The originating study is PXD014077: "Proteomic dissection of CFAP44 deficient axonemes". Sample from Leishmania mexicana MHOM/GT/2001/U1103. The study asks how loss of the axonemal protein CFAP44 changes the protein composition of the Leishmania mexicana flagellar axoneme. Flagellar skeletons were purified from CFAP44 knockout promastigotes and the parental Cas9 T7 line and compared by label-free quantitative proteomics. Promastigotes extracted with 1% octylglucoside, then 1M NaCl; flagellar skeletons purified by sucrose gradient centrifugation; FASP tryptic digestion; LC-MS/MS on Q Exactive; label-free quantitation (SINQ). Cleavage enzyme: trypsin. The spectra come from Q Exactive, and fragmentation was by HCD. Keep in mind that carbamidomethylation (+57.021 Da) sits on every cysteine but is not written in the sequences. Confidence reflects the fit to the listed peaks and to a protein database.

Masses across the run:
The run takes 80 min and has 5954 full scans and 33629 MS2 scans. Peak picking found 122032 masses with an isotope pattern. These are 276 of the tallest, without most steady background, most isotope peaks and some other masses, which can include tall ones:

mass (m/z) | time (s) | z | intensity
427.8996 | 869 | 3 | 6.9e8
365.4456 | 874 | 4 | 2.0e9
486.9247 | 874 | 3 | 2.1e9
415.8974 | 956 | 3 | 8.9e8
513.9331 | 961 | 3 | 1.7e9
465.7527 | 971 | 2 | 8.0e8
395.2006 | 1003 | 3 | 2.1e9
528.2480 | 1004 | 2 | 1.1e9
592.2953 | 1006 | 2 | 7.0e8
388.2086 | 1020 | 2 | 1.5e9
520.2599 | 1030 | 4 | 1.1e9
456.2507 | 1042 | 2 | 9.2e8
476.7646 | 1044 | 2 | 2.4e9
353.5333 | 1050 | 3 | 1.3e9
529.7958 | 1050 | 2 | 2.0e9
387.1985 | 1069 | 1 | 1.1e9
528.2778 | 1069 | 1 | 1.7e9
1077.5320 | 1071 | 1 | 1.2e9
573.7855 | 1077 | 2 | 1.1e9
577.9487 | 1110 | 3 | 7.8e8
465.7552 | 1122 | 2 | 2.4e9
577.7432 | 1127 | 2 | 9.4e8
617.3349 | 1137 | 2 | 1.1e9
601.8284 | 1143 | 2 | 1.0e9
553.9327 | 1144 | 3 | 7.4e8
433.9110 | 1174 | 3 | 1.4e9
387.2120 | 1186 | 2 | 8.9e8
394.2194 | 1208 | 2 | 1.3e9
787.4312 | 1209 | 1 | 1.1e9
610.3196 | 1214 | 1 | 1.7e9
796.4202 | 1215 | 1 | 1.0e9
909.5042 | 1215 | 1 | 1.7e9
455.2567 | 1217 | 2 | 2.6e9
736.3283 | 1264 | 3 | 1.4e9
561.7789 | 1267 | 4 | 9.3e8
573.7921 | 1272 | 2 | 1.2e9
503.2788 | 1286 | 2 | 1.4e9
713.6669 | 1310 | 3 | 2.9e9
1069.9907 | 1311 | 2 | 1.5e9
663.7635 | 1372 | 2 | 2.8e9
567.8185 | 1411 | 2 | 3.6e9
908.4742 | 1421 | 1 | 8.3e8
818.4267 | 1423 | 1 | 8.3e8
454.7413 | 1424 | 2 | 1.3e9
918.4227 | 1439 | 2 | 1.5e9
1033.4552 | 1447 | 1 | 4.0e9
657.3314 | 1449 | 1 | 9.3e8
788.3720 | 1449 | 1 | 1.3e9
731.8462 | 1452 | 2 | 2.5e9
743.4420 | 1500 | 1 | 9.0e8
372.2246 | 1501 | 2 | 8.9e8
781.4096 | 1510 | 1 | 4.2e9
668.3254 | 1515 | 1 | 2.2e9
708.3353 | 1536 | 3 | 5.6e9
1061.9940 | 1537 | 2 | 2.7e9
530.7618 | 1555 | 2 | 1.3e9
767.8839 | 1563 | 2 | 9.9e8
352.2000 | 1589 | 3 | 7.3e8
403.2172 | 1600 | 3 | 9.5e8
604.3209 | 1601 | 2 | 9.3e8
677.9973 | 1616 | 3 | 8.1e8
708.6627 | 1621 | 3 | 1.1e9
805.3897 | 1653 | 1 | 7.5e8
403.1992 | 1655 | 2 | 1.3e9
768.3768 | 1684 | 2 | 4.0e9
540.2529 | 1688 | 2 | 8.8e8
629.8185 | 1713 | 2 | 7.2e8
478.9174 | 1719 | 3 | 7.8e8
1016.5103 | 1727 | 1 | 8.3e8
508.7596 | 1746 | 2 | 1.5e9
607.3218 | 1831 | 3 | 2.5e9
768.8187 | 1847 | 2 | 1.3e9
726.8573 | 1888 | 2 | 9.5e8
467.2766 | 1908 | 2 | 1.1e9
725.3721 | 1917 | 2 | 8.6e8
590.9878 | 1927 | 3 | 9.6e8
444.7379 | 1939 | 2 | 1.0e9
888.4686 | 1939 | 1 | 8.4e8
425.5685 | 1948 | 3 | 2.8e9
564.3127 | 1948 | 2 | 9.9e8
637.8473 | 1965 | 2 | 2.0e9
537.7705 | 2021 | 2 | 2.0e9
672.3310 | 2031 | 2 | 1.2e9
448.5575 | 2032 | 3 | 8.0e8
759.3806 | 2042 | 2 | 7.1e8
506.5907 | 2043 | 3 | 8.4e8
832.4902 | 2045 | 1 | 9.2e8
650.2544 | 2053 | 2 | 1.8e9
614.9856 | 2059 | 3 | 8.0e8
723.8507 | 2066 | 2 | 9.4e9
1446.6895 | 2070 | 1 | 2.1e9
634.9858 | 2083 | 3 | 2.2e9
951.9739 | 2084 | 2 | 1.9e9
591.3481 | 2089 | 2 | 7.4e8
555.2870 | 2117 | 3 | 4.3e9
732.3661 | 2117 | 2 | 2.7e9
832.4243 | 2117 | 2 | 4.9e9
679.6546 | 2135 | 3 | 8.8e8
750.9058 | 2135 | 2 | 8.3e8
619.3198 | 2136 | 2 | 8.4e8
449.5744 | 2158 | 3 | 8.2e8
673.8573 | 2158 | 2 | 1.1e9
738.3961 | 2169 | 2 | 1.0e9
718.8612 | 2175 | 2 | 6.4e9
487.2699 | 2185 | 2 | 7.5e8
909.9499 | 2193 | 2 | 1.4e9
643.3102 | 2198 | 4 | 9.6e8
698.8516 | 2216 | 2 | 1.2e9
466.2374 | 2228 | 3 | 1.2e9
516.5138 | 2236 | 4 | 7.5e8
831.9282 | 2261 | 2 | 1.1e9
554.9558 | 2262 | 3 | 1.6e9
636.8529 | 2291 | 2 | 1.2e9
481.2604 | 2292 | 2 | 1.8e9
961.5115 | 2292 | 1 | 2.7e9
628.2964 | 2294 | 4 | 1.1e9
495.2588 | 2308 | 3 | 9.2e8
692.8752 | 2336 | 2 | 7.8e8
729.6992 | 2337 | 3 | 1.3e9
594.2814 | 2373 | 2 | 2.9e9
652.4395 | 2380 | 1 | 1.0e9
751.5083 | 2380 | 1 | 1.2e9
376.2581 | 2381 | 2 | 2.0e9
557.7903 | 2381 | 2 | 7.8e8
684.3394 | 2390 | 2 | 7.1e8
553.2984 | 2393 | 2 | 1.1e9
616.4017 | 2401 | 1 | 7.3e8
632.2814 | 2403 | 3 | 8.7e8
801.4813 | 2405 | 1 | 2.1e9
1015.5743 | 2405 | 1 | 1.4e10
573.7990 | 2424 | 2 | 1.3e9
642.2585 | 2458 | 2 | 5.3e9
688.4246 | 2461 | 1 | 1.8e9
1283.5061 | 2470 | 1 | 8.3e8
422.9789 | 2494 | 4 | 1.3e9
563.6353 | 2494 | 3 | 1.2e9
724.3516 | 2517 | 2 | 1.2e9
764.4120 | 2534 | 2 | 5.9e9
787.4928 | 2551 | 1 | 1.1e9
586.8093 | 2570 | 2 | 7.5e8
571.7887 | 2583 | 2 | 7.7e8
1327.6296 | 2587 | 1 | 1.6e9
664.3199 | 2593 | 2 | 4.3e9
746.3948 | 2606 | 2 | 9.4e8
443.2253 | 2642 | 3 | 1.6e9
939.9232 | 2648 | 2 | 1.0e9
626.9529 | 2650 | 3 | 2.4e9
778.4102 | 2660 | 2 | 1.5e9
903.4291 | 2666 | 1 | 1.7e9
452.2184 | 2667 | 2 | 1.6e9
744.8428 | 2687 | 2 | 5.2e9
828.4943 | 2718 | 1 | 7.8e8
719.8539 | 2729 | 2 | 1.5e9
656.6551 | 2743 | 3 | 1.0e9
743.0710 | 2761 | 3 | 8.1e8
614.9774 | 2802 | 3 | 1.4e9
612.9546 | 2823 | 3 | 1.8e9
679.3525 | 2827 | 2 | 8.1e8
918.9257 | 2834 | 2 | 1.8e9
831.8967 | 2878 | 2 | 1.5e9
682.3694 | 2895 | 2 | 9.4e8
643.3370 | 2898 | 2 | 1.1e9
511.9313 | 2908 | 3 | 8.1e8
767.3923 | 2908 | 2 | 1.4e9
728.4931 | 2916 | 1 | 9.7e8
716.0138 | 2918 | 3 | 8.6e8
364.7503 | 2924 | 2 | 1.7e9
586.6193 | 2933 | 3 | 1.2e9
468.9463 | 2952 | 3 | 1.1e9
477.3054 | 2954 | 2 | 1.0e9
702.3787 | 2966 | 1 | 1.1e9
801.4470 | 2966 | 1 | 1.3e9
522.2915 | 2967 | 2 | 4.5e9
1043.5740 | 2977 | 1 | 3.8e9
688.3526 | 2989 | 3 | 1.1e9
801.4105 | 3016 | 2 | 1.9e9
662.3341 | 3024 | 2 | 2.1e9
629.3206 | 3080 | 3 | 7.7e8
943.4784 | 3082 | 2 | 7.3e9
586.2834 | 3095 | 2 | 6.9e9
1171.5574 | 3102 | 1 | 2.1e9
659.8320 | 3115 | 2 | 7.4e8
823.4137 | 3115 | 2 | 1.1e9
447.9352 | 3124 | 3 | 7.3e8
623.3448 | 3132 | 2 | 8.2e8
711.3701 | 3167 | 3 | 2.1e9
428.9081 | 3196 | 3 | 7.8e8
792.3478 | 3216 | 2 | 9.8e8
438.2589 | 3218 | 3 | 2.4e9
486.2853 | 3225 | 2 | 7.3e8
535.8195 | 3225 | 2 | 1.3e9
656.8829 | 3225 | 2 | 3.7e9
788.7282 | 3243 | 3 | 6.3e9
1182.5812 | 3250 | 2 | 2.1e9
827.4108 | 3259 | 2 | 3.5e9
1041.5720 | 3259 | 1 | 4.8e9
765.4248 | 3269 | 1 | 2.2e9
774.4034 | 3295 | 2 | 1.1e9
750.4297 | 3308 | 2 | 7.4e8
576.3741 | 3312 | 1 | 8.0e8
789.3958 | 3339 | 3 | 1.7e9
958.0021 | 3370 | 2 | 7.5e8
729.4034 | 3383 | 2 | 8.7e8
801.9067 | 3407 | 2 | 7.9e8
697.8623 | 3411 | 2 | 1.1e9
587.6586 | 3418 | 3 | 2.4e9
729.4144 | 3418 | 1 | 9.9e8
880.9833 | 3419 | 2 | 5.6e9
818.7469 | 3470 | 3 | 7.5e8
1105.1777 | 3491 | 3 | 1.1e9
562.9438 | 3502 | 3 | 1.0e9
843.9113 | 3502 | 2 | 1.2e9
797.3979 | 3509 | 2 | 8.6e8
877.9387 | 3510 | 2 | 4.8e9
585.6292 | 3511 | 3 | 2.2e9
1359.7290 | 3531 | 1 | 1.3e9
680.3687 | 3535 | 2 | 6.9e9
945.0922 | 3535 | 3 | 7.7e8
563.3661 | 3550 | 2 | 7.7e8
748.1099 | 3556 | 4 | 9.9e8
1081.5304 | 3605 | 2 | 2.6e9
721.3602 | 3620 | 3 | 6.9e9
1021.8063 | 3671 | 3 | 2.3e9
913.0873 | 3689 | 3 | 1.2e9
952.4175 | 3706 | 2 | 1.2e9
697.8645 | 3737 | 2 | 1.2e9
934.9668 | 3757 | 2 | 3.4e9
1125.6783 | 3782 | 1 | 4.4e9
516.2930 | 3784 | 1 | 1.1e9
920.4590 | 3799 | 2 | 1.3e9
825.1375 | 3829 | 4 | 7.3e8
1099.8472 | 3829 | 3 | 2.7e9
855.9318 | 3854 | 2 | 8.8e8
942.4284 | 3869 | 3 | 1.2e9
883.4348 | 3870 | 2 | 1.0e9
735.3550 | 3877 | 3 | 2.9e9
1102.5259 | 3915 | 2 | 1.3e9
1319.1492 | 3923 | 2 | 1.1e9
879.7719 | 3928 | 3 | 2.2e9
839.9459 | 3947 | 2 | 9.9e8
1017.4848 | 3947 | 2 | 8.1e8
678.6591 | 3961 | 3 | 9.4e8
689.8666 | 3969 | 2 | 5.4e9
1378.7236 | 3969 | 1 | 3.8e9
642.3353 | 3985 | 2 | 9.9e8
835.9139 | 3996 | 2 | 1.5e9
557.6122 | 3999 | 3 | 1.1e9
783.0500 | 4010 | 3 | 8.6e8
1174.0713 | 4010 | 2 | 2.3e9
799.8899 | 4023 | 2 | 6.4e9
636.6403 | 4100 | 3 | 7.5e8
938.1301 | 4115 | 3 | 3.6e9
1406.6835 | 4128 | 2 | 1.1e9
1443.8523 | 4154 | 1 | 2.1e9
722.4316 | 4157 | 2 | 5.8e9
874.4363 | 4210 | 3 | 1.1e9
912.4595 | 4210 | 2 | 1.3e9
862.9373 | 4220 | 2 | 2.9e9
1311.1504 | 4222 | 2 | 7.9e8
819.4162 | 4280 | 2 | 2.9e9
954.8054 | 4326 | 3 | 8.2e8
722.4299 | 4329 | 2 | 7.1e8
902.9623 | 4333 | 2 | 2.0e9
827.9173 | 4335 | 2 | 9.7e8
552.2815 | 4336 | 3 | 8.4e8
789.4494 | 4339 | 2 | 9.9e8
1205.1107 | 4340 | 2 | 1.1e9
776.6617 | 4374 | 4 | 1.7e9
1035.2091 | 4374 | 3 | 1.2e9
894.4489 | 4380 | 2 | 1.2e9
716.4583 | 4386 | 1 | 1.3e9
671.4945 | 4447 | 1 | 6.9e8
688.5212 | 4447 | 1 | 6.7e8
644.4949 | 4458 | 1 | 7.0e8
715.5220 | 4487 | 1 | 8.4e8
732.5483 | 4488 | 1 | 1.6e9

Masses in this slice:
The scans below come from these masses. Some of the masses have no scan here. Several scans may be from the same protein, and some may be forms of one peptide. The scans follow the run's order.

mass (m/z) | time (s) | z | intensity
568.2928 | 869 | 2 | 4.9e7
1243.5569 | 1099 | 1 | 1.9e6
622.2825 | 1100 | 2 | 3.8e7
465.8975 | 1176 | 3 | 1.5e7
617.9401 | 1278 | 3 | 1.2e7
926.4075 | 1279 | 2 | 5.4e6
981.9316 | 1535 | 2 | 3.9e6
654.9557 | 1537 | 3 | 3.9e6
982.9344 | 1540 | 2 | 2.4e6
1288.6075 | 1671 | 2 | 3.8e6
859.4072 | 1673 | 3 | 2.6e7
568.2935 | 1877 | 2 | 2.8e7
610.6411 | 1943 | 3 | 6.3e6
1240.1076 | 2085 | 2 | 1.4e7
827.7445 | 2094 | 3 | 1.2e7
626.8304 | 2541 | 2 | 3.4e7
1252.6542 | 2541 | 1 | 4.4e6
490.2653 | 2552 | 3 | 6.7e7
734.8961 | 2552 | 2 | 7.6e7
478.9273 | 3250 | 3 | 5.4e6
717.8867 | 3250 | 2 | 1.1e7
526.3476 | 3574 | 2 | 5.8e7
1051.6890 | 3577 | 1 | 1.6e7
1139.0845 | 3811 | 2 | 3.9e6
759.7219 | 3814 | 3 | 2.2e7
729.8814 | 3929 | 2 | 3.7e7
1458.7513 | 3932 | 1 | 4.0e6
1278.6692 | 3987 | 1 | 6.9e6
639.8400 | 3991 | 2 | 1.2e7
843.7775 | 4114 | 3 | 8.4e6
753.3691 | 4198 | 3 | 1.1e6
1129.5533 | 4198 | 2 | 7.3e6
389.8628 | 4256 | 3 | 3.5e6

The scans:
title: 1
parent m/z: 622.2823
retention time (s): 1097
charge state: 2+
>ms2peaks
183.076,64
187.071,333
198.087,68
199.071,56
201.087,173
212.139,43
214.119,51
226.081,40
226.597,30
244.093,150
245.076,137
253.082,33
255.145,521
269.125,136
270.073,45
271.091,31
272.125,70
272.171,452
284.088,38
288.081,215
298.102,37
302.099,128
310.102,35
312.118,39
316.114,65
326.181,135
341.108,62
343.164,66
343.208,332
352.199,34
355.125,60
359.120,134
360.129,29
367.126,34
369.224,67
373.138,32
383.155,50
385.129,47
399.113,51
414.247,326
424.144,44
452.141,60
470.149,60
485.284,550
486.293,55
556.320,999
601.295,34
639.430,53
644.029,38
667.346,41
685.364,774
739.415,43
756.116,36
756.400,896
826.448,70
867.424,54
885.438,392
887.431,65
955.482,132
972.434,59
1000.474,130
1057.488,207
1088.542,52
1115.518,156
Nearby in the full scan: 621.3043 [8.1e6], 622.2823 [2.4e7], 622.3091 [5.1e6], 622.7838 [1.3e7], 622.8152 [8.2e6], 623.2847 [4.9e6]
Matched peaks: 183.076 int. EA-H2O, 187.071 b2, 201.087 int. EA, 214.119 int. AAA, 226.081 b3-H2O, 244.093 b3, 245.076 int. DE, 255.145 y2-NH3, 272.125 int. AEA, 272.171 y2, 284.088 int. GDE-H2O, 288.081 int. DGD, 298.102 int. DEA-H2O, 302.099 int. GDE, 316.114 int. DEA, 326.181 y3-NH3, 341.108 b4-H2O, 343.164 int. AEAA, 343.208 y3, 359.120 b4, 373.138 int. GDEA, 414.247 y4, 470.149 b5-H2O, 485.284 y5, 556.320 y6, 667.346 y7-H2O, 685.364 y7, 756.400 y8, 867.424 y9-H2O, 885.438 y9, 1000.474 y10, 1057.488 y11
Proposed sequence: ADGDEAEAAAAPR (confidence 99%)
Protein: Cilia- and flagella-associated protein 206 (LMXM_36_6030, E9AU38)
Apparently also in the isolation window: KCESQELPPR, charge 2, m/z 622.31; its peaks: 369.224 y3, 739.415 y6, 826.448 y7, 955.482 y8, 1115.518 y9

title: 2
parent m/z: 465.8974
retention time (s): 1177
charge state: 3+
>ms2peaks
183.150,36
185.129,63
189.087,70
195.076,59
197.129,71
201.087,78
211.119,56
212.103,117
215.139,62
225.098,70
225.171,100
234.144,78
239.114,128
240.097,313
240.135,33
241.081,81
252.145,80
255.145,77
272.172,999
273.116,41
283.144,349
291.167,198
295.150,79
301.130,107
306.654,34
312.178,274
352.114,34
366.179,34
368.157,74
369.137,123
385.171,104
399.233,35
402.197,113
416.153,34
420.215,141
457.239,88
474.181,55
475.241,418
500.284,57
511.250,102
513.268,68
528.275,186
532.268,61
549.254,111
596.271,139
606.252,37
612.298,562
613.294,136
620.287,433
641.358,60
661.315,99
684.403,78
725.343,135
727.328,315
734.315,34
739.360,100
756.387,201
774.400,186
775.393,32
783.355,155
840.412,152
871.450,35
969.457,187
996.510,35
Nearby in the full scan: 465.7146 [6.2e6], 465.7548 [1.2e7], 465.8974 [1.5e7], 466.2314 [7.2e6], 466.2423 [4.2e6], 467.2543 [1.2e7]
Matched peaks: 295.150 y2-NH3, 306.654 y4++, 312.178 y2, 366.179 int. IDH, 475.241 y3, 549.254 y8++, 612.298 y4, 613.294 y9++, 727.328 y5, 840.412 y6, 969.457 y7
Proposed sequence: AVQQEIDHYHR (confidence 99%)
Protein: Cilia- and flagella-associated protein 206 (LMXM_36_6030, E9AU38)

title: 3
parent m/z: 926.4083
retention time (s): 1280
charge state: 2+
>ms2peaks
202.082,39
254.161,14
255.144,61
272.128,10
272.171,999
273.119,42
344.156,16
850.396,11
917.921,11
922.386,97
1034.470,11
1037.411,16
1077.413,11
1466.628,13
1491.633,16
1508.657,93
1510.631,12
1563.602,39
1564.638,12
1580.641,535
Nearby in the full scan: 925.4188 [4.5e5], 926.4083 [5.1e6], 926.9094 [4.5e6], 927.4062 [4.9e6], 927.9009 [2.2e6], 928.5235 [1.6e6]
Matched peaks: 202.082 b2, 254.161 y2-H2O, 255.144 y2-NH3, 272.171 y2, 273.119 b3, 344.156 b4, 1491.633 y12-NH3, 1508.657 y12, 1563.602 b14-NH3, 1580.641 b14
Proposed sequence: SNAAAEDVYNRNCDPR (confidence 90%)
Protein: Cilia- and flagella-associated protein 206 (LMXM_36_6030, E9AU38)

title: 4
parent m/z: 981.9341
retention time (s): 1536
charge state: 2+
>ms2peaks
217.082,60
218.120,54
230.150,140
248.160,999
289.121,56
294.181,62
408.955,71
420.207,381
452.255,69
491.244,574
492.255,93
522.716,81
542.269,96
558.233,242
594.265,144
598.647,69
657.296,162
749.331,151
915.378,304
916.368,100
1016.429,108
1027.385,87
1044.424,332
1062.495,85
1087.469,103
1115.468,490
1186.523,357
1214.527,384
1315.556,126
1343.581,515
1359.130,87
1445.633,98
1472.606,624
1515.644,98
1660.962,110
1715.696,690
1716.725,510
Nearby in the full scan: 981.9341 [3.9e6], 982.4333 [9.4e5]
Matched peaks: 217.082 int. DT, 230.150 y2-H2O, 248.160 y2, 420.207 y4, 491.244 y5, 522.716 b10++, 542.269 b6, 558.233 b11++, 657.296 b7, 749.331 y7, 915.378 b9, 1016.429 a10, 1027.385 b10-NH3, 1044.424 b10, 1087.469 a11, 1115.468 b11, 1214.527 b12, 1343.581 b13, 1472.606 b14, 1715.696 b17
Proposed sequence: GAGAERDEEEAVEEAGDTK (confidence 99%)
Protein: Cilia- and flagella-associated protein 206 (LMXM_36_6030, E9AU38)

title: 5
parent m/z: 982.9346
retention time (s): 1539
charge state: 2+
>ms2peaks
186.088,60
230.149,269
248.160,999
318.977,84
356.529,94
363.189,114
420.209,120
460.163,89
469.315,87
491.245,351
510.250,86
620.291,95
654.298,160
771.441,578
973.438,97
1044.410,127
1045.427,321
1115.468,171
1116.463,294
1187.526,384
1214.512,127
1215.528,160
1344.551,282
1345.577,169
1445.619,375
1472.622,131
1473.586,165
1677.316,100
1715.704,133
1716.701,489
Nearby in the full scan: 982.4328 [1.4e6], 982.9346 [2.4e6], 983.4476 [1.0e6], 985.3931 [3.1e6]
Matched peaks: 186.088 b3, 230.149 y2-H2O, 248.160 y2, 363.189 y3, 420.209 y4, 491.245 y5, 620.291 y6, 1044.410 b10, 1115.468 b11, 1116.463 b11 iso1, 1214.512 b12, 1472.622 b14, 1715.704 b17, 1716.701 b17 iso1
Proposed sequence: GAGAERDEEEAVEEAGDTK with an M+2 precursor (confidence 99%)
Protein: Cilia- and flagella-associated protein 206 (LMXM_36_6030, E9AU38)

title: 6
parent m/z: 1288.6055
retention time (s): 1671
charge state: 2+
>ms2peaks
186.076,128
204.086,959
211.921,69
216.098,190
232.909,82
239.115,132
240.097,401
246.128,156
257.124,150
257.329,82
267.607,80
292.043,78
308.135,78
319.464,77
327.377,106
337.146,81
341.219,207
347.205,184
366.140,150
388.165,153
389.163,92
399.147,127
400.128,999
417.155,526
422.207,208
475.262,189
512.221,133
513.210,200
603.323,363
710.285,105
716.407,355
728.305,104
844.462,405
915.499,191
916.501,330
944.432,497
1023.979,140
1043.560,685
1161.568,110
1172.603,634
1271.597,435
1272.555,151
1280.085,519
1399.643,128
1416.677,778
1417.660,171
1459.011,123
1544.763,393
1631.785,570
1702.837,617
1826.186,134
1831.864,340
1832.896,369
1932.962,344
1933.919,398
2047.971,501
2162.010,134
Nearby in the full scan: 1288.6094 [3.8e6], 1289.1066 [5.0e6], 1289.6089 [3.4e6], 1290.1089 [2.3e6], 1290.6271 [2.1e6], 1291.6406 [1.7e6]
Matched peaks: 216.098 int. NT, 239.115 b2-H2O, 240.097 b2-NH3, 257.124 b2, 347.205 y3, 388.165 int. CIN, 389.163 a3, 399.147 b3-H2O, 400.128 b3-NH3, 417.155 b3, 475.262 y4, 512.221 b4-H2O, 513.210 b4-NH3, 603.323 y5, 716.407 y6, 728.305 b6-NH3, 844.462 y7, 915.499 y8, 1023.979 y19++, 1043.560 y10, 1172.603 y11, 1272.555 b11-NH3, 1280.085 precursor-NH3++, 1399.643 y13-NH3, 1416.677 y13, 1544.763 y14, 1631.785 y15, 1702.837 y16, 1831.864 y17, 1932.962 y18
Proposed sequence: QQCINTEASKEDEGAAQLQQTAR (confidence 99%)
Protein: Cilia- and flagella-associated protein 206 (LMXM_36_6030, E9AU38)

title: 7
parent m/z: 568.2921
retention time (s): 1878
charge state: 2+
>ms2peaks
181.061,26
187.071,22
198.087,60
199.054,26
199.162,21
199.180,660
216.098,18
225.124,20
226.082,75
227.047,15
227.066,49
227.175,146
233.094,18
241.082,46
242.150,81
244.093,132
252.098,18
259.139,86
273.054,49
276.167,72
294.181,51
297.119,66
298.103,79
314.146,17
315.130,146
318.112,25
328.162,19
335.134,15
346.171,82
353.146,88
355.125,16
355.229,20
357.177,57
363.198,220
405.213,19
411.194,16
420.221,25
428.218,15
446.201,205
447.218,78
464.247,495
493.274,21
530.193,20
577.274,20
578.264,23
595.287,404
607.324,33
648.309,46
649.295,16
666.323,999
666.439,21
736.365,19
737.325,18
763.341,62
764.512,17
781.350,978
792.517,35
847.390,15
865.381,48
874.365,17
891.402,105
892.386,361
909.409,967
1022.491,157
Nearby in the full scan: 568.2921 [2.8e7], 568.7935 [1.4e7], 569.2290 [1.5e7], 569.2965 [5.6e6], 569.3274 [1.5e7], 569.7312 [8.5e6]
Matched peaks: 187.071 int. DA, 199.180 a2, 216.098 int. QD-CO, 227.175 b2, 233.094 int. MT, 242.150 int. LQ, 244.093 int. QD, 259.139 y2-NH3, 276.167 y2, 315.130 int. QDA, 318.112 int. DAM, 346.171 y3-NH3, 357.177 int. LQD, 363.198 y3, 446.201 y8-H2O++, 447.218 y4-NH3, 464.247 y4, 577.274 y5-H2O, 578.264 y5-NH3, 595.287 y5, 648.309 y6-H2O, 649.295 y6-NH3, 666.323 y6, 763.341 y7-H2O, 781.350 y7, 891.402 y8-H2O, 892.386 y8-NH3, 909.409 y8, 1022.491 y9
Proposed sequence: LLQDAMTSTR (confidence 99%)
Protein: Cilia- and flagella-associated protein 206 (LMXM_36_6030, E9AU38)

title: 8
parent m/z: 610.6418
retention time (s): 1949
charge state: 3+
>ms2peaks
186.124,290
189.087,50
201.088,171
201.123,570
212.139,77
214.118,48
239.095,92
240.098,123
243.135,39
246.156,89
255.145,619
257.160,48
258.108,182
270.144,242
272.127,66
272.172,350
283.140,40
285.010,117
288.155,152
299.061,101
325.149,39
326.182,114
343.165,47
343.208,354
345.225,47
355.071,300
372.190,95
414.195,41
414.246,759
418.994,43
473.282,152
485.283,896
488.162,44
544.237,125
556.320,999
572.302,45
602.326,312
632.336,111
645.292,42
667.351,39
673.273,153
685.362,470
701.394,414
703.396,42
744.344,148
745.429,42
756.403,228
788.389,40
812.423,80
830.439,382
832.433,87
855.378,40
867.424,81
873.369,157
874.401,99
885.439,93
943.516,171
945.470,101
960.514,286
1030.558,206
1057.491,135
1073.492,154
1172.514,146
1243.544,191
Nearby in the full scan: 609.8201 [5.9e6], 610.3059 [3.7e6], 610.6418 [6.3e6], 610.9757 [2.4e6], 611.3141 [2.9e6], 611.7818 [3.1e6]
Matched peaks: 186.124 int. GK, 201.088 int. EA, 201.123 b2, 214.118 int. AAA, 255.145 y2-NH3, 257.160 int. GKA, 270.144 b3-H2O, 272.172 y2, 288.155 b3, 326.182 y3-NH3, 343.208 y3, 372.190 int. GKAD, 414.246 y4, 485.283 y5, 556.320 y6, 667.351 y7-H2O, 685.362 y7, 756.403 y8, 867.424 y9-H2O, 885.439 y9, 1057.491 y11, 1172.514 y12, 1243.544 y13
Proposed sequence: SLSLGKADGDEAEAAAAPR with an M+1 precursor (confidence 99%)
Protein: Cilia- and flagella-associated protein 206 (LMXM_36_6030, E9AU38)

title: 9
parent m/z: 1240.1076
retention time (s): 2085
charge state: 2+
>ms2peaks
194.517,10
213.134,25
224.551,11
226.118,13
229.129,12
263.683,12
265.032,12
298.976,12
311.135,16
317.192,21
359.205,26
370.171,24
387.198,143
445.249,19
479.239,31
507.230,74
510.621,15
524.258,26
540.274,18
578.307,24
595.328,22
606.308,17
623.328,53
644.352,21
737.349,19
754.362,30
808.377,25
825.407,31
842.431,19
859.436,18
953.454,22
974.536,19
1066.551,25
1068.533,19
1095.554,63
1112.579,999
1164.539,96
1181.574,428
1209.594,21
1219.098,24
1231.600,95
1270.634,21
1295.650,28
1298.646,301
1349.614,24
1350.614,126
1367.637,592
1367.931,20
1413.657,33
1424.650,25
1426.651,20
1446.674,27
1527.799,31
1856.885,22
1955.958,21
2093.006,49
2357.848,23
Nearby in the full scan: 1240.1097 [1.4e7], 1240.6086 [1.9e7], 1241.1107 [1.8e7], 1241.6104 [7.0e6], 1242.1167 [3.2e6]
Matched peaks: 229.129 y2-NH3, 317.192 y3, 359.205 a3, 370.171 b3-NH3, 387.198 b3, 445.249 y4, 507.230 b4-NH3, 524.258 b4, 595.328 a5, 606.308 b5-NH3, 623.328 b5, 644.352 y6, 737.349 b6-NH3, 754.362 b6, 808.377 b7-NH3, 825.407 b7, 859.436 y8, 953.454 b8, 1066.551 b9, 1095.554 y11-NH3, 1112.579 y11, 1164.539 b10-NH3, 1181.574 b10, 1209.594 y12-H2O, 1231.600 precursor-NH3++, 1298.646 y13, 1349.614 b12-H2O, 1350.614 b12-NH3, 1367.637 b12, 1413.657 y14, 1424.650 b13, 1856.885 y18, 1955.958 y19, 2093.006 y20
Proposed sequence: RTEHVMAQLDADGPVNTAQQAAR (confidence 99%)
Protein: Cilia- and flagella-associated protein 206 (LMXM_36_6030, E9AU38)

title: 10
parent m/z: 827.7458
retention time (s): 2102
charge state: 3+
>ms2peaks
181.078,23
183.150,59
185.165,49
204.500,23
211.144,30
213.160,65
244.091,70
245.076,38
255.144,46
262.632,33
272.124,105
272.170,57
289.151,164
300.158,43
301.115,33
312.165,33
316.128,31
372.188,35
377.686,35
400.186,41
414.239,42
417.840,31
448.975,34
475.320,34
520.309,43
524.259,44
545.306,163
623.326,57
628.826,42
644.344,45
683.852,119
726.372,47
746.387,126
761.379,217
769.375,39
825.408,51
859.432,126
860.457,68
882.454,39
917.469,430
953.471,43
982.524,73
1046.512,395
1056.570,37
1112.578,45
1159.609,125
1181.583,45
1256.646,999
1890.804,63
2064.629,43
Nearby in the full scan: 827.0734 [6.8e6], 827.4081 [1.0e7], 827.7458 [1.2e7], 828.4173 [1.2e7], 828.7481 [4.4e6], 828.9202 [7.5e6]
Matched peaks: 262.632 b4++, 312.165 b5++, 377.686 b6++, 524.259 b4, 623.326 b5, 644.344 y6, 825.408 b7, 859.432 y8, 953.471 b8, 1112.578 y11, 1181.583 b10
Proposed sequence: RTEHVMAQLDADGPVNTAQQAAR with an M+2 precursor (confidence 90%)
Protein: Cilia- and flagella-associated protein 206 (LMXM_36_6030, E9AU38)

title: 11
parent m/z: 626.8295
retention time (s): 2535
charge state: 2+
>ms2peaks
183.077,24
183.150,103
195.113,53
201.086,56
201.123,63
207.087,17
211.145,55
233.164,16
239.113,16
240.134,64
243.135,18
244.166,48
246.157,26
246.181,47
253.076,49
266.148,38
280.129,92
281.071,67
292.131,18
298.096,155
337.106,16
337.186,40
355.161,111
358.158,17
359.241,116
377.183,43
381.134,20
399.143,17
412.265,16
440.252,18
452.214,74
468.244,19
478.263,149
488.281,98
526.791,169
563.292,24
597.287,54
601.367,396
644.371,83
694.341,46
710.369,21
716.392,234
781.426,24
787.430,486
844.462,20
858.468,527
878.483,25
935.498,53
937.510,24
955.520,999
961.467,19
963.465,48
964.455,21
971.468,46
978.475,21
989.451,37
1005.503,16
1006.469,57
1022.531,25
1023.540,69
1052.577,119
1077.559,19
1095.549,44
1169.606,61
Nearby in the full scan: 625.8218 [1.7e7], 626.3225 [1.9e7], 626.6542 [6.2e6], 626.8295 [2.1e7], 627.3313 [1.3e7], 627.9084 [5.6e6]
Matched peaks: 183.077 b2-H2O, 195.113 int. PP, 201.086 b2, 240.134 int. PAA, 243.135 int. LE, 246.157 y2, 266.148 int. APP, 280.129 b3-H2O, 337.186 int. APPA, 355.161 int. PAAD, 358.158 int. DLE, 359.241 y3, 377.183 b4-H2O, 452.214 int. PPAAD, 468.244 int. PAADL, 478.263 y9++, 488.281 y4, 526.791 y10++, 597.287 int. PAADLE, 601.367 y5, 716.392 y6, 787.430 y7, 858.468 y8, 937.510 y9-H2O, 955.520 y9, 1052.577 y10
Proposed sequence: EAPPAADLELAR (confidence 99%)
Protein: Cilia- and flagella-associated protein 206 (LMXM_36_6030, E9AU38)

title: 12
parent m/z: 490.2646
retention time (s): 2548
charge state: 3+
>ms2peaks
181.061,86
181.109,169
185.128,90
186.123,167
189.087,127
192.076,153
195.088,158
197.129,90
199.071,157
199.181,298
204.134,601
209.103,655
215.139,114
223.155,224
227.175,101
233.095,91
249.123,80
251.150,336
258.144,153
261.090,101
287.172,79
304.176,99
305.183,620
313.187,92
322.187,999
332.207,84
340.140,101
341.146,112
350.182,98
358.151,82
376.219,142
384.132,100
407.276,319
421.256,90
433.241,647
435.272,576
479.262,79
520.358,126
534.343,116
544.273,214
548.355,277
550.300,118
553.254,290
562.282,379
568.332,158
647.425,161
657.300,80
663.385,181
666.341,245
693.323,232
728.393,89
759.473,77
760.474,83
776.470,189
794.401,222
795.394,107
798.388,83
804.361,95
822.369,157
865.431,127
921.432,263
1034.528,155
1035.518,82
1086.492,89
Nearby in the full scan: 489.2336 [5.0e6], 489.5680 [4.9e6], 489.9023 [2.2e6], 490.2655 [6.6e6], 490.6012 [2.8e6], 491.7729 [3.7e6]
Matched peaks: 181.109 int. AH-CO, 185.128 int. LA, 186.123 y2-H2O, 199.181 a2, 204.134 y2, 209.103 int. AH, 223.155 int. HL-CO, 227.175 b2, 233.095 int. EM-CO, 251.150 int. HL, 261.090 int. EM, 287.172 y3-H2O, 305.183 y3, 322.187 int. LAH, 376.219 y4, 407.276 a4, 421.256 int. AHLV, 433.241 y5, 435.272 b4, 479.262 int. HLVE, 520.358 a5, 544.273 y6-H2O, 548.355 b5, 562.282 y6, 647.425 b6, 693.323 y7, 776.470 b7, 804.361 y8-H2O, 822.369 y8, 921.432 y9, 1034.528 y10
Proposed sequence: ILAHLVEMEGATGK (confidence 99%)
Protein: Cilia- and flagella-associated protein 206 (LMXM_36_6030, E9AU38)

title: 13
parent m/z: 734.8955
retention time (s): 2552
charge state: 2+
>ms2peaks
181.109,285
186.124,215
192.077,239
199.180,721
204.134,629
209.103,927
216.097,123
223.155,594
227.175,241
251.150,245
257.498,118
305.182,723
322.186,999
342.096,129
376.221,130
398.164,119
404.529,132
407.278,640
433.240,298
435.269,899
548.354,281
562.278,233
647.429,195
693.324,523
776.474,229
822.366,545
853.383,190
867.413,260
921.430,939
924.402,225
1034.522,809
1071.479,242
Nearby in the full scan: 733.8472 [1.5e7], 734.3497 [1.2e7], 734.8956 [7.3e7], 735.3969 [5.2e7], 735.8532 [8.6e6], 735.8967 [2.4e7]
The same neutral mass as scan 12, at another charge and at about the same time. The peaks in common include that scan's y3, y4, y5, y6, y7, y8, y9 and y10.
Matched peaks: 181.109 int. AH-CO, 186.124 y2-H2O, 199.180 a2, 204.134 y2, 209.103 int. AH, 223.155 int. HL-CO, 227.175 b2, 251.150 int. HL, 305.182 y3, 322.186 int. LAH, 376.221 y4, 407.278 a4, 433.240 y5, 435.269 b4, 548.354 b5, 562.278 y6, 647.429 b6, 693.324 y7, 776.474 b7, 822.366 y8, 921.430 y9, 1034.522 y10
Proposed sequence: ILAHLVEMEGATGK (confidence 99%)
Protein: Cilia- and flagella-associated protein 206 (LMXM_36_6030, E9AU38)

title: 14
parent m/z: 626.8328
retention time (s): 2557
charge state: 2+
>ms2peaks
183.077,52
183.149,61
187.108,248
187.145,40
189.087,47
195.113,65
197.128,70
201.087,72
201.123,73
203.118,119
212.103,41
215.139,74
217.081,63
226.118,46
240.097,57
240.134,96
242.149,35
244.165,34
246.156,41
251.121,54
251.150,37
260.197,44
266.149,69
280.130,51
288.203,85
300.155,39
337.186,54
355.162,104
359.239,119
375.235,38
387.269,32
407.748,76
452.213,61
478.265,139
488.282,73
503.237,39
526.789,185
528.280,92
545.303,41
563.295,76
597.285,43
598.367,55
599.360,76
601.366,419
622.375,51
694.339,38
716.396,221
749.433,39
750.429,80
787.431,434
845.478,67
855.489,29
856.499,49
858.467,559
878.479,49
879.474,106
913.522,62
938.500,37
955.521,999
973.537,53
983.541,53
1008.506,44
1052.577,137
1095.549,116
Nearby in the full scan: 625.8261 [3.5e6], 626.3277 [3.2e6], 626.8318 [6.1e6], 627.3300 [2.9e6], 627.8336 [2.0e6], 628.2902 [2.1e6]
Same precursor as scan 11 and at about the same time. Recurring here: that scan's y5, y6, y7, y8, y9, y9++, y10 and y10++.
Matched peaks: 183.077 b2-H2O, 195.113 int. PP, 201.087 b2, 240.134 int. PAA, 246.156 y2, 266.149 int. APP, 280.130 b3-H2O, 300.155 int. ADL, 337.186 int. APPA, 355.162 int. PAAD, 359.239 y3, 452.213 int. PPAAD, 478.265 y9++, 488.282 y4, 526.789 y10++, 597.285 int. PAADLE, 601.366 y5, 716.396 y6, 787.431 y7, 858.467 y8, 938.500 y9-NH3, 955.521 y9, 1052.577 y10
Proposed sequence: EAPPAADLELAR (confidence 99%)
Protein: Cilia- and flagella-associated protein 206 (LMXM_36_6030, E9AU38)

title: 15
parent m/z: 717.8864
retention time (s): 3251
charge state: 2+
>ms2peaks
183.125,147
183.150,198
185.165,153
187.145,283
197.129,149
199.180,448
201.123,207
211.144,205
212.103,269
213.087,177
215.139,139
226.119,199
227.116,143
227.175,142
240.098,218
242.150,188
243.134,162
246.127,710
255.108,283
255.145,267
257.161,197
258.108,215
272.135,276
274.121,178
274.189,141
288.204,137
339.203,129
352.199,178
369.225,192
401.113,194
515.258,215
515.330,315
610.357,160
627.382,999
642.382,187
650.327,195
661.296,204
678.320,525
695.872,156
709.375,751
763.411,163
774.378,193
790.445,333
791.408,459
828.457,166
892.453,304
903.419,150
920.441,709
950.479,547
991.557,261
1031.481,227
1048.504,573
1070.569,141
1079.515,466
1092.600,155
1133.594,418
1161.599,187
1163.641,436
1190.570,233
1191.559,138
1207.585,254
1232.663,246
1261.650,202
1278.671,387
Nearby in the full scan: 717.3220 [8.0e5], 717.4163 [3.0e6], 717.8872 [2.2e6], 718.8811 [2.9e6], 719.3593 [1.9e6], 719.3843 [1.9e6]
Matched peaks: 255.108 b2-NH3, 257.161 y2-NH3, 272.135 b2, 274.189 y2, 515.258 b5, 515.330 y4, 650.327 a6, 661.296 b6-NH3, 678.320 b6, 709.375 precursor-NH3++, 763.411 a7, 774.378 b7-NH3, 791.408 b7, 892.453 a8, 903.419 b8-NH3, 920.441 b8, 991.557 y8, 1031.481 b9-NH3, 1048.504 b9, 1092.600 y9, 1133.594 a10, 1161.599 b10, 1163.641 y10, 1261.650 y11-NH3, 1278.671 y11
Proposed sequence: RDATAYLEQLVR (confidence 99%)
Protein: Cilia- and flagella-associated protein 206 (LMXM_36_6030, E9AU38)

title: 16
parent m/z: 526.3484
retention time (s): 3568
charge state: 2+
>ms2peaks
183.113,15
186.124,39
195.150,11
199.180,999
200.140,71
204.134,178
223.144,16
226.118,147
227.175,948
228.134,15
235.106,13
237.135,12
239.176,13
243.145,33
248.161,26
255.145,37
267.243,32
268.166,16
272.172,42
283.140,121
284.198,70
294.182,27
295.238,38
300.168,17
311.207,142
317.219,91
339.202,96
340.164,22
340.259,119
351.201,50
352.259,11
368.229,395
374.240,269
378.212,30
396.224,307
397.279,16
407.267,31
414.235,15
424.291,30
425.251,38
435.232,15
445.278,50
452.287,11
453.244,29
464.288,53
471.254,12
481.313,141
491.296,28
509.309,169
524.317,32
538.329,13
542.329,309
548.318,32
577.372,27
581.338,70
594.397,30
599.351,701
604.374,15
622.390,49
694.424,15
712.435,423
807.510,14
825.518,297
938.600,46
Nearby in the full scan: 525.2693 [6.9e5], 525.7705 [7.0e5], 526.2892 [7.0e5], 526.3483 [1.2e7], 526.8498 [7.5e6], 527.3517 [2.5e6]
Matched peaks: 186.124 y2-H2O, 199.180 a2, 204.134 y2, 223.144 y5++, 226.118 int. GPA, 227.175 b2, 228.134 int. GIG, 268.166 int. LGP, 283.140 int. GPAG, 284.198 int. LLG, 317.219 y3, 339.202 int. LGPA, 340.259 b3, 374.240 y4, 396.224 int. PAGIG, 397.279 int. LLLG, 445.278 y5, 542.329 y6, 599.351 y7, 712.435 y8, 825.518 y9, 938.600 y10
Proposed sequence: ILLLGPAGIGK (confidence 99%)
Protein: Cilia- and flagella-associated protein 206 (LMXM_36_6030, E9AU38)

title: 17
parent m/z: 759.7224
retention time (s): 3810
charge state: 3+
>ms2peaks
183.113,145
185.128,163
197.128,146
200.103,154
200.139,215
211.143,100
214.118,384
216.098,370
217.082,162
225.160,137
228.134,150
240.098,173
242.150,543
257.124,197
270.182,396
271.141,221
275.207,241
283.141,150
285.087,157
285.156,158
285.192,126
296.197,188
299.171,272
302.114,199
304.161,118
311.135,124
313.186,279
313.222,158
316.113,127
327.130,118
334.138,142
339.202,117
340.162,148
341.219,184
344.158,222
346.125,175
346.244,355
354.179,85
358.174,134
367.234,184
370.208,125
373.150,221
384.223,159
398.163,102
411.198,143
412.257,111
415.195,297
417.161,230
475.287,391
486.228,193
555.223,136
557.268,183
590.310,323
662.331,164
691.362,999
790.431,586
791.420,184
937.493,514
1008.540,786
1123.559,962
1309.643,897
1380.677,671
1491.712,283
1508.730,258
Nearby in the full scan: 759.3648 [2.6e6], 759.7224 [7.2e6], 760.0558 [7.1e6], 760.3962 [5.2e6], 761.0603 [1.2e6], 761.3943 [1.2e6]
Matched peaks: 185.128 int. IA, 200.103 int. QA, 200.139 int. AK, 214.118 int. AAA, 216.098 int. SQ, 217.082 int. TD, 242.150 int. GIA, 257.124 int. QQ, 270.182 b3, 275.207 y2, 285.156 int. AAAA, 302.114 int. WD, 313.186 int. GIAA, 313.222 a4, 316.113 int. DEA, 334.138 int. DAF, 341.219 b4, 344.158 int. SQQ, 346.125 int. TDE, 346.244 y3, 358.174 int. AASQ, 373.150 int. AWD, 412.257 b5, 415.195 int. ASQQ, 417.161 int. TDEA, 475.287 y4, 590.310 y5, 691.362 y6, 790.431 y7, 937.493 y8, 1008.540 y9, 1123.559 y10, 1309.643 y11, 1380.677 y12, 1491.712 y13-NH3, 1508.730 y13
Proposed sequence: VGIAAAASQQAWDAFVTDEAKK (confidence 99%)
Protein: Cilia- and flagella-associated protein 206 (LMXM_36_6030, E9AU38)

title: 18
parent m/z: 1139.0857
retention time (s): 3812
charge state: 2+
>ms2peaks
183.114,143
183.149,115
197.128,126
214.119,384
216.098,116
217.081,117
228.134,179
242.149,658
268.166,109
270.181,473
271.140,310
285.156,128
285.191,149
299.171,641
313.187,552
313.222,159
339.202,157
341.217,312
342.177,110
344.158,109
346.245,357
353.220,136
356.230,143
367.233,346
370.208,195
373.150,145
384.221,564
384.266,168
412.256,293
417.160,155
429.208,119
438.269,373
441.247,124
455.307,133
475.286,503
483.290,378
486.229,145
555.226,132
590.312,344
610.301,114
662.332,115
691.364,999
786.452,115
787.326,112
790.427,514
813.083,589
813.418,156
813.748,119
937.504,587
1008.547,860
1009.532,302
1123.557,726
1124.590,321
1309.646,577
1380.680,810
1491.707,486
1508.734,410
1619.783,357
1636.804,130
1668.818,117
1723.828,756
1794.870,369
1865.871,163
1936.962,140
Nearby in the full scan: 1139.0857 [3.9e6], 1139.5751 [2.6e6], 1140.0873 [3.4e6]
The same neutral mass as scan 17, in a different charge state and at about the same time. Recurring here: that scan's y6, y7, y8, y9, y10, y11, y12 and y13.
Matched peaks: 214.119 int. AAA, 216.098 int. SQ, 217.081 int. TD, 242.149 int. GIA, 270.181 b3, 285.156 int. AAAA, 313.187 int. GIAA, 313.222 a4, 341.217 b4, 344.158 int. SQQ, 346.245 y3, 373.150 int. AWD, 412.256 b5, 417.160 int. TDEA, 475.286 y4, 483.290 b6, 590.312 y5, 691.364 y6, 790.427 y7, 937.504 y8, 1008.547 y9, 1123.557 y10, 1309.646 y11, 1380.680 y12, 1491.707 y13-NH3, 1508.734 y13, 1619.783 y14-NH3, 1636.804 y14, 1723.828 y15, 1794.870 y16, 1865.871 y17, 1936.962 y18
Proposed sequence: VGIAAAASQQAWDAFVTDEAKK (confidence 99%)
Protein: Cilia- and flagella-associated protein 206 (LMXM_36_6030, E9AU38)

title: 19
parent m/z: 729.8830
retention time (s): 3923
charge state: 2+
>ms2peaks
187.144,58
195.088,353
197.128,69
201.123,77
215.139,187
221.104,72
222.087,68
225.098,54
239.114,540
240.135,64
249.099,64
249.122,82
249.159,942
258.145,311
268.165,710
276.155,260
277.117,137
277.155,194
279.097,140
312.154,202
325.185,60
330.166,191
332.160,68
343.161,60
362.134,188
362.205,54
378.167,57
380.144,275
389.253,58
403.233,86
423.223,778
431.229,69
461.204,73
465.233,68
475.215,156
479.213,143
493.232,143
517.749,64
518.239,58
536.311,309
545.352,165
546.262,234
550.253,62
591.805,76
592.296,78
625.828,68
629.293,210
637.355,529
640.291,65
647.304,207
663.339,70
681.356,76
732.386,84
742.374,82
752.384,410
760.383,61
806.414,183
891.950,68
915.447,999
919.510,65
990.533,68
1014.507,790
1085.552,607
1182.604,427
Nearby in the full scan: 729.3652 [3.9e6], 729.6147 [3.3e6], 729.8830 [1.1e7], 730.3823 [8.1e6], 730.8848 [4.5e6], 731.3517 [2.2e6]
Matched peaks: 187.144 int. TL-CO, 197.128 int. TL-H2O, 215.139 int. TL, 249.122 int. FE-CO, 249.159 a2, 258.145 y2-H2O, 268.165 int. PAV, 276.155 y2, 277.117 int. FE, 277.155 b2, 279.097 int. YD, 312.154 int. DTL-H2O, 330.166 int. DTL, 332.160 int. YPA, 362.134 int. YDT-H2O, 362.205 int. TLF, 378.167 int. VYD, 380.144 int. YDT, 423.223 y3, 431.229 int. YPAV, 479.213 int. VYDT, 493.232 int. YDTL, 536.311 y4, 591.805 y10++, 637.355 y5, 647.304 int. PAVYDT, 752.384 y6, 915.447 y7, 1014.507 y8, 1085.552 y9, 1182.604 y10
Proposed sequence: LYPAVYDTLFEK (confidence 99%)
Protein: Cilia- and flagella-associated protein 206 (LMXM_36_6030, E9AU38)

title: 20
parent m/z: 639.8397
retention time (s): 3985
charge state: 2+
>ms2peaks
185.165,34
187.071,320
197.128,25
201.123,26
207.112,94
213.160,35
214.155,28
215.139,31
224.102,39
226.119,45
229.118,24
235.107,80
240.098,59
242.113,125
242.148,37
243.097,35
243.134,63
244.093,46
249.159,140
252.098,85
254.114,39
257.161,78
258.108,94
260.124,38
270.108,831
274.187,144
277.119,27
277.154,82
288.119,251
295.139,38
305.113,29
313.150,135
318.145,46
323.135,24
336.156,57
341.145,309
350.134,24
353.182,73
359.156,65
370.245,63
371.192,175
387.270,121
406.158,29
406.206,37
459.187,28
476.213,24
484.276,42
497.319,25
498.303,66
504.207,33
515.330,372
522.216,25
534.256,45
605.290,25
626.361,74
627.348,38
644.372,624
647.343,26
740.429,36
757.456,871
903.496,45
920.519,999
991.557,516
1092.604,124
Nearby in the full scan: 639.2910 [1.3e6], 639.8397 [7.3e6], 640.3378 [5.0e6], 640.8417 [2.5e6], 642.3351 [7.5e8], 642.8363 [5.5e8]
Compared with scan 15, this peptide measures about 156.09 Da lighter. Recurring here: that scan's y2, y4, y8 and y9. Moved by the same mass: that scan's b5 to 359.156 (b4 here), b6 to 522.216 (b5 here).
Matched peaks: 185.165 int. LV-CO, 187.071 b2, 207.112 int. AY-CO, 213.160 int. LV, 214.155 int. QL-CO, 215.139 int. LE-CO, 235.107 int. AY, 240.098 int. EQ-H2O, 242.148 int. QL, 243.134 int. LE, 249.159 int. YL-CO, 257.161 y2-NH3, 258.108 int. EQ, 260.124 a3, 270.108 b3-H2O, 274.187 y2, 277.154 int. YL, 288.119 b3, 318.145 int. TAY-H2O, 336.156 int. TAY, 341.145 b4-H2O, 353.182 int. LEQ-H2O, 359.156 b4, 370.245 y3-NH3, 371.192 int. LEQ, 387.270 y3, 484.276 int. LEQL, 497.319 y4-H2O, 498.303 y4-NH3, 504.207 b5-H2O, 515.330 y4, 522.216 b5, 534.256 int. YLEQ, 626.361 y5-H2O, 627.348 y5-NH3, 644.372 y5, 740.429 y6-NH3, 757.456 y6, 903.496 y7-NH3, 920.519 y7, 991.557 y8, 1092.604 y9
Proposed sequence: DATAYLEQLVR (confidence 99%)
Protein: Cilia- and flagella-associated protein 206 (LMXM_36_6030, E9AU38)

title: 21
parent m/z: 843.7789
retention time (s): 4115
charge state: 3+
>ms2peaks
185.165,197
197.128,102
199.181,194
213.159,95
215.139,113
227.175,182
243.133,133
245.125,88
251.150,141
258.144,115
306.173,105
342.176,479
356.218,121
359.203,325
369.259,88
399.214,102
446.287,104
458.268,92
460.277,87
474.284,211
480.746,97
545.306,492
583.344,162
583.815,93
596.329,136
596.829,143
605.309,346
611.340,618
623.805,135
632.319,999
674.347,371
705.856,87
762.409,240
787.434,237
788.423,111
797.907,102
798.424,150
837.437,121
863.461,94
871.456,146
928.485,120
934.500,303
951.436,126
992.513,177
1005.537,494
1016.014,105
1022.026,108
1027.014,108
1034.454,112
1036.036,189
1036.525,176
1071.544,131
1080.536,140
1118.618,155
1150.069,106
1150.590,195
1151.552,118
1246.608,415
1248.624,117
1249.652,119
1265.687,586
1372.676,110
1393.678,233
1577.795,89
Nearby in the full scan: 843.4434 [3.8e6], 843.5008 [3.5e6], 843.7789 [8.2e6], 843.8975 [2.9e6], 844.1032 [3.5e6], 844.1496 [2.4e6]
Matched peaks: 185.165 a2, 197.128 int. VP, 213.159 b2, 215.139 int. LE-CO, 243.133 int. LE, 245.125 y2-NH3, 342.176 y3-NH3, 359.203 y3, 369.259 b3, 458.268 y4, 545.306 y5, 623.805 b10-NH3++, 632.319 b10++, 674.347 y6, 705.856 b11++, 762.409 b6, 787.434 y7, 797.907 b13++, 837.437 precursor-H2O+++, 863.461 b7, 871.456 b14++, 934.500 y8, 992.513 b16++, 1005.537 y9, 1016.014 y17++, 1027.014 b17-H2O++, 1036.036 b17++, 1071.544 y18-H2O++, 1080.536 y18++, 1118.618 y10, 1150.069 y19-NH3++, 1246.608 b10-NH3, 1265.687 y11, 1393.678 b11-NH3, 1577.795 b13-NH3
Proposed sequence: VLRETYTREDFIAFLESVPSR with an M+1 precursor (confidence 99%)
Protein: Cilia- and flagella-associated protein 206 (LMXM_36_6030, E9AU38)

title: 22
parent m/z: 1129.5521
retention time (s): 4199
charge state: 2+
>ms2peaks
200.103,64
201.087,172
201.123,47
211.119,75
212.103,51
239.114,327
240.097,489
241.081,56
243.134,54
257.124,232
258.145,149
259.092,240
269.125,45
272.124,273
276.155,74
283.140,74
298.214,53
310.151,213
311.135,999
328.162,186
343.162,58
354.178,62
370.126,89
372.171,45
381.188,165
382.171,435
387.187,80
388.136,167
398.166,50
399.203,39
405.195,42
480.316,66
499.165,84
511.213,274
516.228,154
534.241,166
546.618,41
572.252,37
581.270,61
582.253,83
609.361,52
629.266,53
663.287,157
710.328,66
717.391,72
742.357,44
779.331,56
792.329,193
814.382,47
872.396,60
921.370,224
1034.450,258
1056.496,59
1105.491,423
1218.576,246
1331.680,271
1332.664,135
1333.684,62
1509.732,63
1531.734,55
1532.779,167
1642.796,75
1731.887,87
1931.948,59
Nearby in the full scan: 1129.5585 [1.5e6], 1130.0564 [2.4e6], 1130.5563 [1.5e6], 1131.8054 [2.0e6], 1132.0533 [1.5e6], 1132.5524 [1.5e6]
Matched peaks: 200.103 int. QA, 201.087 int. AE, 201.123 int. SI, 239.114 b2-H2O, 240.097 b2-NH3, 241.081 int. EE-H2O, 243.134 int. LE, 257.124 b2, 258.145 y2-H2O, 259.092 int. EE, 272.124 int. AAE, 276.155 y2, 298.214 int. LLA, 310.151 b3-H2O, 311.135 b3-NH3, 328.162 b3, 343.162 int. AAEA, 370.126 int. EEE-H2O, 381.188 b4-H2O, 382.171 b4-NH3, 387.187 y3-H2O, 388.136 int. EEE, 399.203 b4, 405.195 y3, 511.213 b5-NH3, 516.228 y4-H2O, 534.241 y4, 581.270 b6-H2O, 582.253 b6-NH3, 663.287 y5, 792.329 y6, 814.382 b8, 921.370 y7, 1034.450 y8, 1105.491 y9, 1218.576 y10, 1331.680 y11, 1642.796 y14-NH3
Proposed sequence: QQAAEAQSILLALEEEEEEK (confidence 99%)
Protein: Cilia- and flagella-associated protein 206 (LMXM_36_6030, E9AU38)

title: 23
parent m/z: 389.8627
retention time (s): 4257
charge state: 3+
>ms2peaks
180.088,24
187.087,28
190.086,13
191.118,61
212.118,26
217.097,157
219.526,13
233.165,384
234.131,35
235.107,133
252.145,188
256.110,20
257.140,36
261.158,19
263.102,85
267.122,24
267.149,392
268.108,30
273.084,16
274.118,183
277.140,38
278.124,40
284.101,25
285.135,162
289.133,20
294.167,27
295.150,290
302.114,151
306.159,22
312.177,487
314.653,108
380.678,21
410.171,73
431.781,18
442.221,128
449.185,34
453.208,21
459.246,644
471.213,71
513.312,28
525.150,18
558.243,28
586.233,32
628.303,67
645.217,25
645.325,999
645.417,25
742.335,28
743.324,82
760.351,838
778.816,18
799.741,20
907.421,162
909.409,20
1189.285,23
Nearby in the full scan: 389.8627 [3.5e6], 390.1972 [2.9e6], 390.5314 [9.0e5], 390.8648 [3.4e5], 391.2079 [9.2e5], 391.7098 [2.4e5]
Matched peaks: 233.165 a2, 235.107 int. FD-CO, 257.140 int. FH-CO, 261.158 b2, 263.102 int. FD, 274.118 int. DW-CO, 285.135 int. FH, 294.167 y2-H2O, 295.150 y2-NH3, 302.114 int. DW, 312.177 y2, 314.653 y4-NH3++, 380.678 y5++, 410.171 int. FFD, 442.221 y3-NH3, 459.246 y3, 471.213 int. WFH, 628.303 y4-NH3, 645.325 y4, 742.335 y5-H2O, 743.324 y5-NH3, 760.351 y5, 907.421 y6
Proposed sequence: LFFDWFHR (confidence 99%)
Protein: Cilia- and flagella-associated protein 206 (LMXM_36_6030, E9AU38)

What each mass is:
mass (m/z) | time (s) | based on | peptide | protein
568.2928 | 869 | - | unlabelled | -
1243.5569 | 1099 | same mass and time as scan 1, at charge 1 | ADGDEAEAAAAPR | Cilia- and flagella-associated protein 206 (E9AU38)
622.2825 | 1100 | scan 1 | ADGDEAEAAAAPR | Cilia- and flagella-associated protein 206 (E9AU38)
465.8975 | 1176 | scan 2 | AVQQEIDHYHR | Cilia- and flagella-associated protein 206 (E9AU38)
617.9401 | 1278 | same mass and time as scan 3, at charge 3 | SNAAAEDVYNRNCDPR | Cilia- and flagella-associated protein 206 (E9AU38)
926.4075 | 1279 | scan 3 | SNAAAEDVYNRNCDPR | Cilia- and flagella-associated protein 206 (E9AU38)
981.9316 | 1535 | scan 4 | GAGAERDEEEAVEEAGDTK | Cilia- and flagella-associated protein 206 (E9AU38)
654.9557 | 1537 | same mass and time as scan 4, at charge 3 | GAGAERDEEEAVEEAGDTK | Cilia- and flagella-associated protein 206 (E9AU38)
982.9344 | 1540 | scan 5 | GAGAERDEEEAVEEAGDTK with an M+2 precursor | Cilia- and flagella-associated protein 206 (E9AU38)
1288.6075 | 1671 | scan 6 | QQCINTEASKEDEGAAQLQQTAR | Cilia- and flagella-associated protein 206 (E9AU38)
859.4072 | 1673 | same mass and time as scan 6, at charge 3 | QQCINTEASKEDEGAAQLQQTAR | Cilia- and flagella-associated protein 206 (E9AU38)
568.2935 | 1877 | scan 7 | LLQDAMTSTR | Cilia- and flagella-associated protein 206 (E9AU38)
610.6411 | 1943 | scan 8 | SLSLGKADGDEAEAAAAPR with an M+1 precursor | Cilia- and flagella-associated protein 206 (E9AU38)
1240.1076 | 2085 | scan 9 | RTEHVMAQLDADGPVNTAQQAAR | Cilia- and flagella-associated protein 206 (E9AU38)
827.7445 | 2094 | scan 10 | RTEHVMAQLDADGPVNTAQQAAR with an M+2 precursor | Cilia- and flagella-associated protein 206 (E9AU38)
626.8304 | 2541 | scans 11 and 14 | EAPPAADLELAR | Cilia- and flagella-associated protein 206 (E9AU38)
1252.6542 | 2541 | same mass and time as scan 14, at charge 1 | EAPPAADLELAR | Cilia- and flagella-associated protein 206 (E9AU38)
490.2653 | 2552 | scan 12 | ILAHLVEMEGATGK | Cilia- and flagella-associated protein 206 (E9AU38)
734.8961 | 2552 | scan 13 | ILAHLVEMEGATGK | Cilia- and flagella-associated protein 206 (E9AU38)
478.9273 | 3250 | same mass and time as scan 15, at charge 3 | RDATAYLEQLVR | Cilia- and flagella-associated protein 206 (E9AU38)
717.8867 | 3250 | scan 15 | RDATAYLEQLVR | Cilia- and flagella-associated protein 206 (E9AU38)
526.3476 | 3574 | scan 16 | ILLLGPAGIGK | Cilia- and flagella-associated protein 206 (E9AU38)
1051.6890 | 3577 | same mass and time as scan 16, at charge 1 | ILLLGPAGIGK | Cilia- and flagella-associated protein 206 (E9AU38)
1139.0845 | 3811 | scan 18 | VGIAAAASQQAWDAFVTDEAKK | Cilia- and flagella-associated protein 206 (E9AU38)
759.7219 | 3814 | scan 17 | VGIAAAASQQAWDAFVTDEAKK | Cilia- and flagella-associated protein 206 (E9AU38)
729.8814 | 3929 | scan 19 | LYPAVYDTLFEK | Cilia- and flagella-associated protein 206 (E9AU38)
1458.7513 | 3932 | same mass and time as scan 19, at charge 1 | LYPAVYDTLFEK | Cilia- and flagella-associated protein 206 (E9AU38)
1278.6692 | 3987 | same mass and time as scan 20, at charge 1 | DATAYLEQLVR | Cilia- and flagella-associated protein 206 (E9AU38)
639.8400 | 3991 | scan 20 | DATAYLEQLVR | Cilia- and flagella-associated protein 206 (E9AU38)
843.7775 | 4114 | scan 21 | VLRETYTREDFIAFLESVPSR with an M+1 precursor | Cilia- and flagella-associated protein 206 (E9AU38)
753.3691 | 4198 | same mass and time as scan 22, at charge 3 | QQAAEAQSILLALEEEEEEK | Cilia- and flagella-associated protein 206 (E9AU38)
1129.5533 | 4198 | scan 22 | QQAAEAQSILLALEEEEEEK | Cilia- and flagella-associated protein 206 (E9AU38)
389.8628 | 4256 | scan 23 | LFFDWFHR | Cilia- and flagella-associated protein 206 (E9AU38)

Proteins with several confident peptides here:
- Scans 1, 2, 3, 4, 5, 6, 7, 8, 9, 10, 11, 12, 13, 14, 15, 16, 17, 18, 19, 20, 21, 22 and 23: 18 peptides of Cilia- and flagella-associated protein 206 (LMXM_36_6030, E9AU38). These scans cover residues 36-58, 116-155, 226-237, 256-263, 274-289, 312-346, 381-391, 397-407, 463-472, 532-553 and 569-633 of its 2336 residues.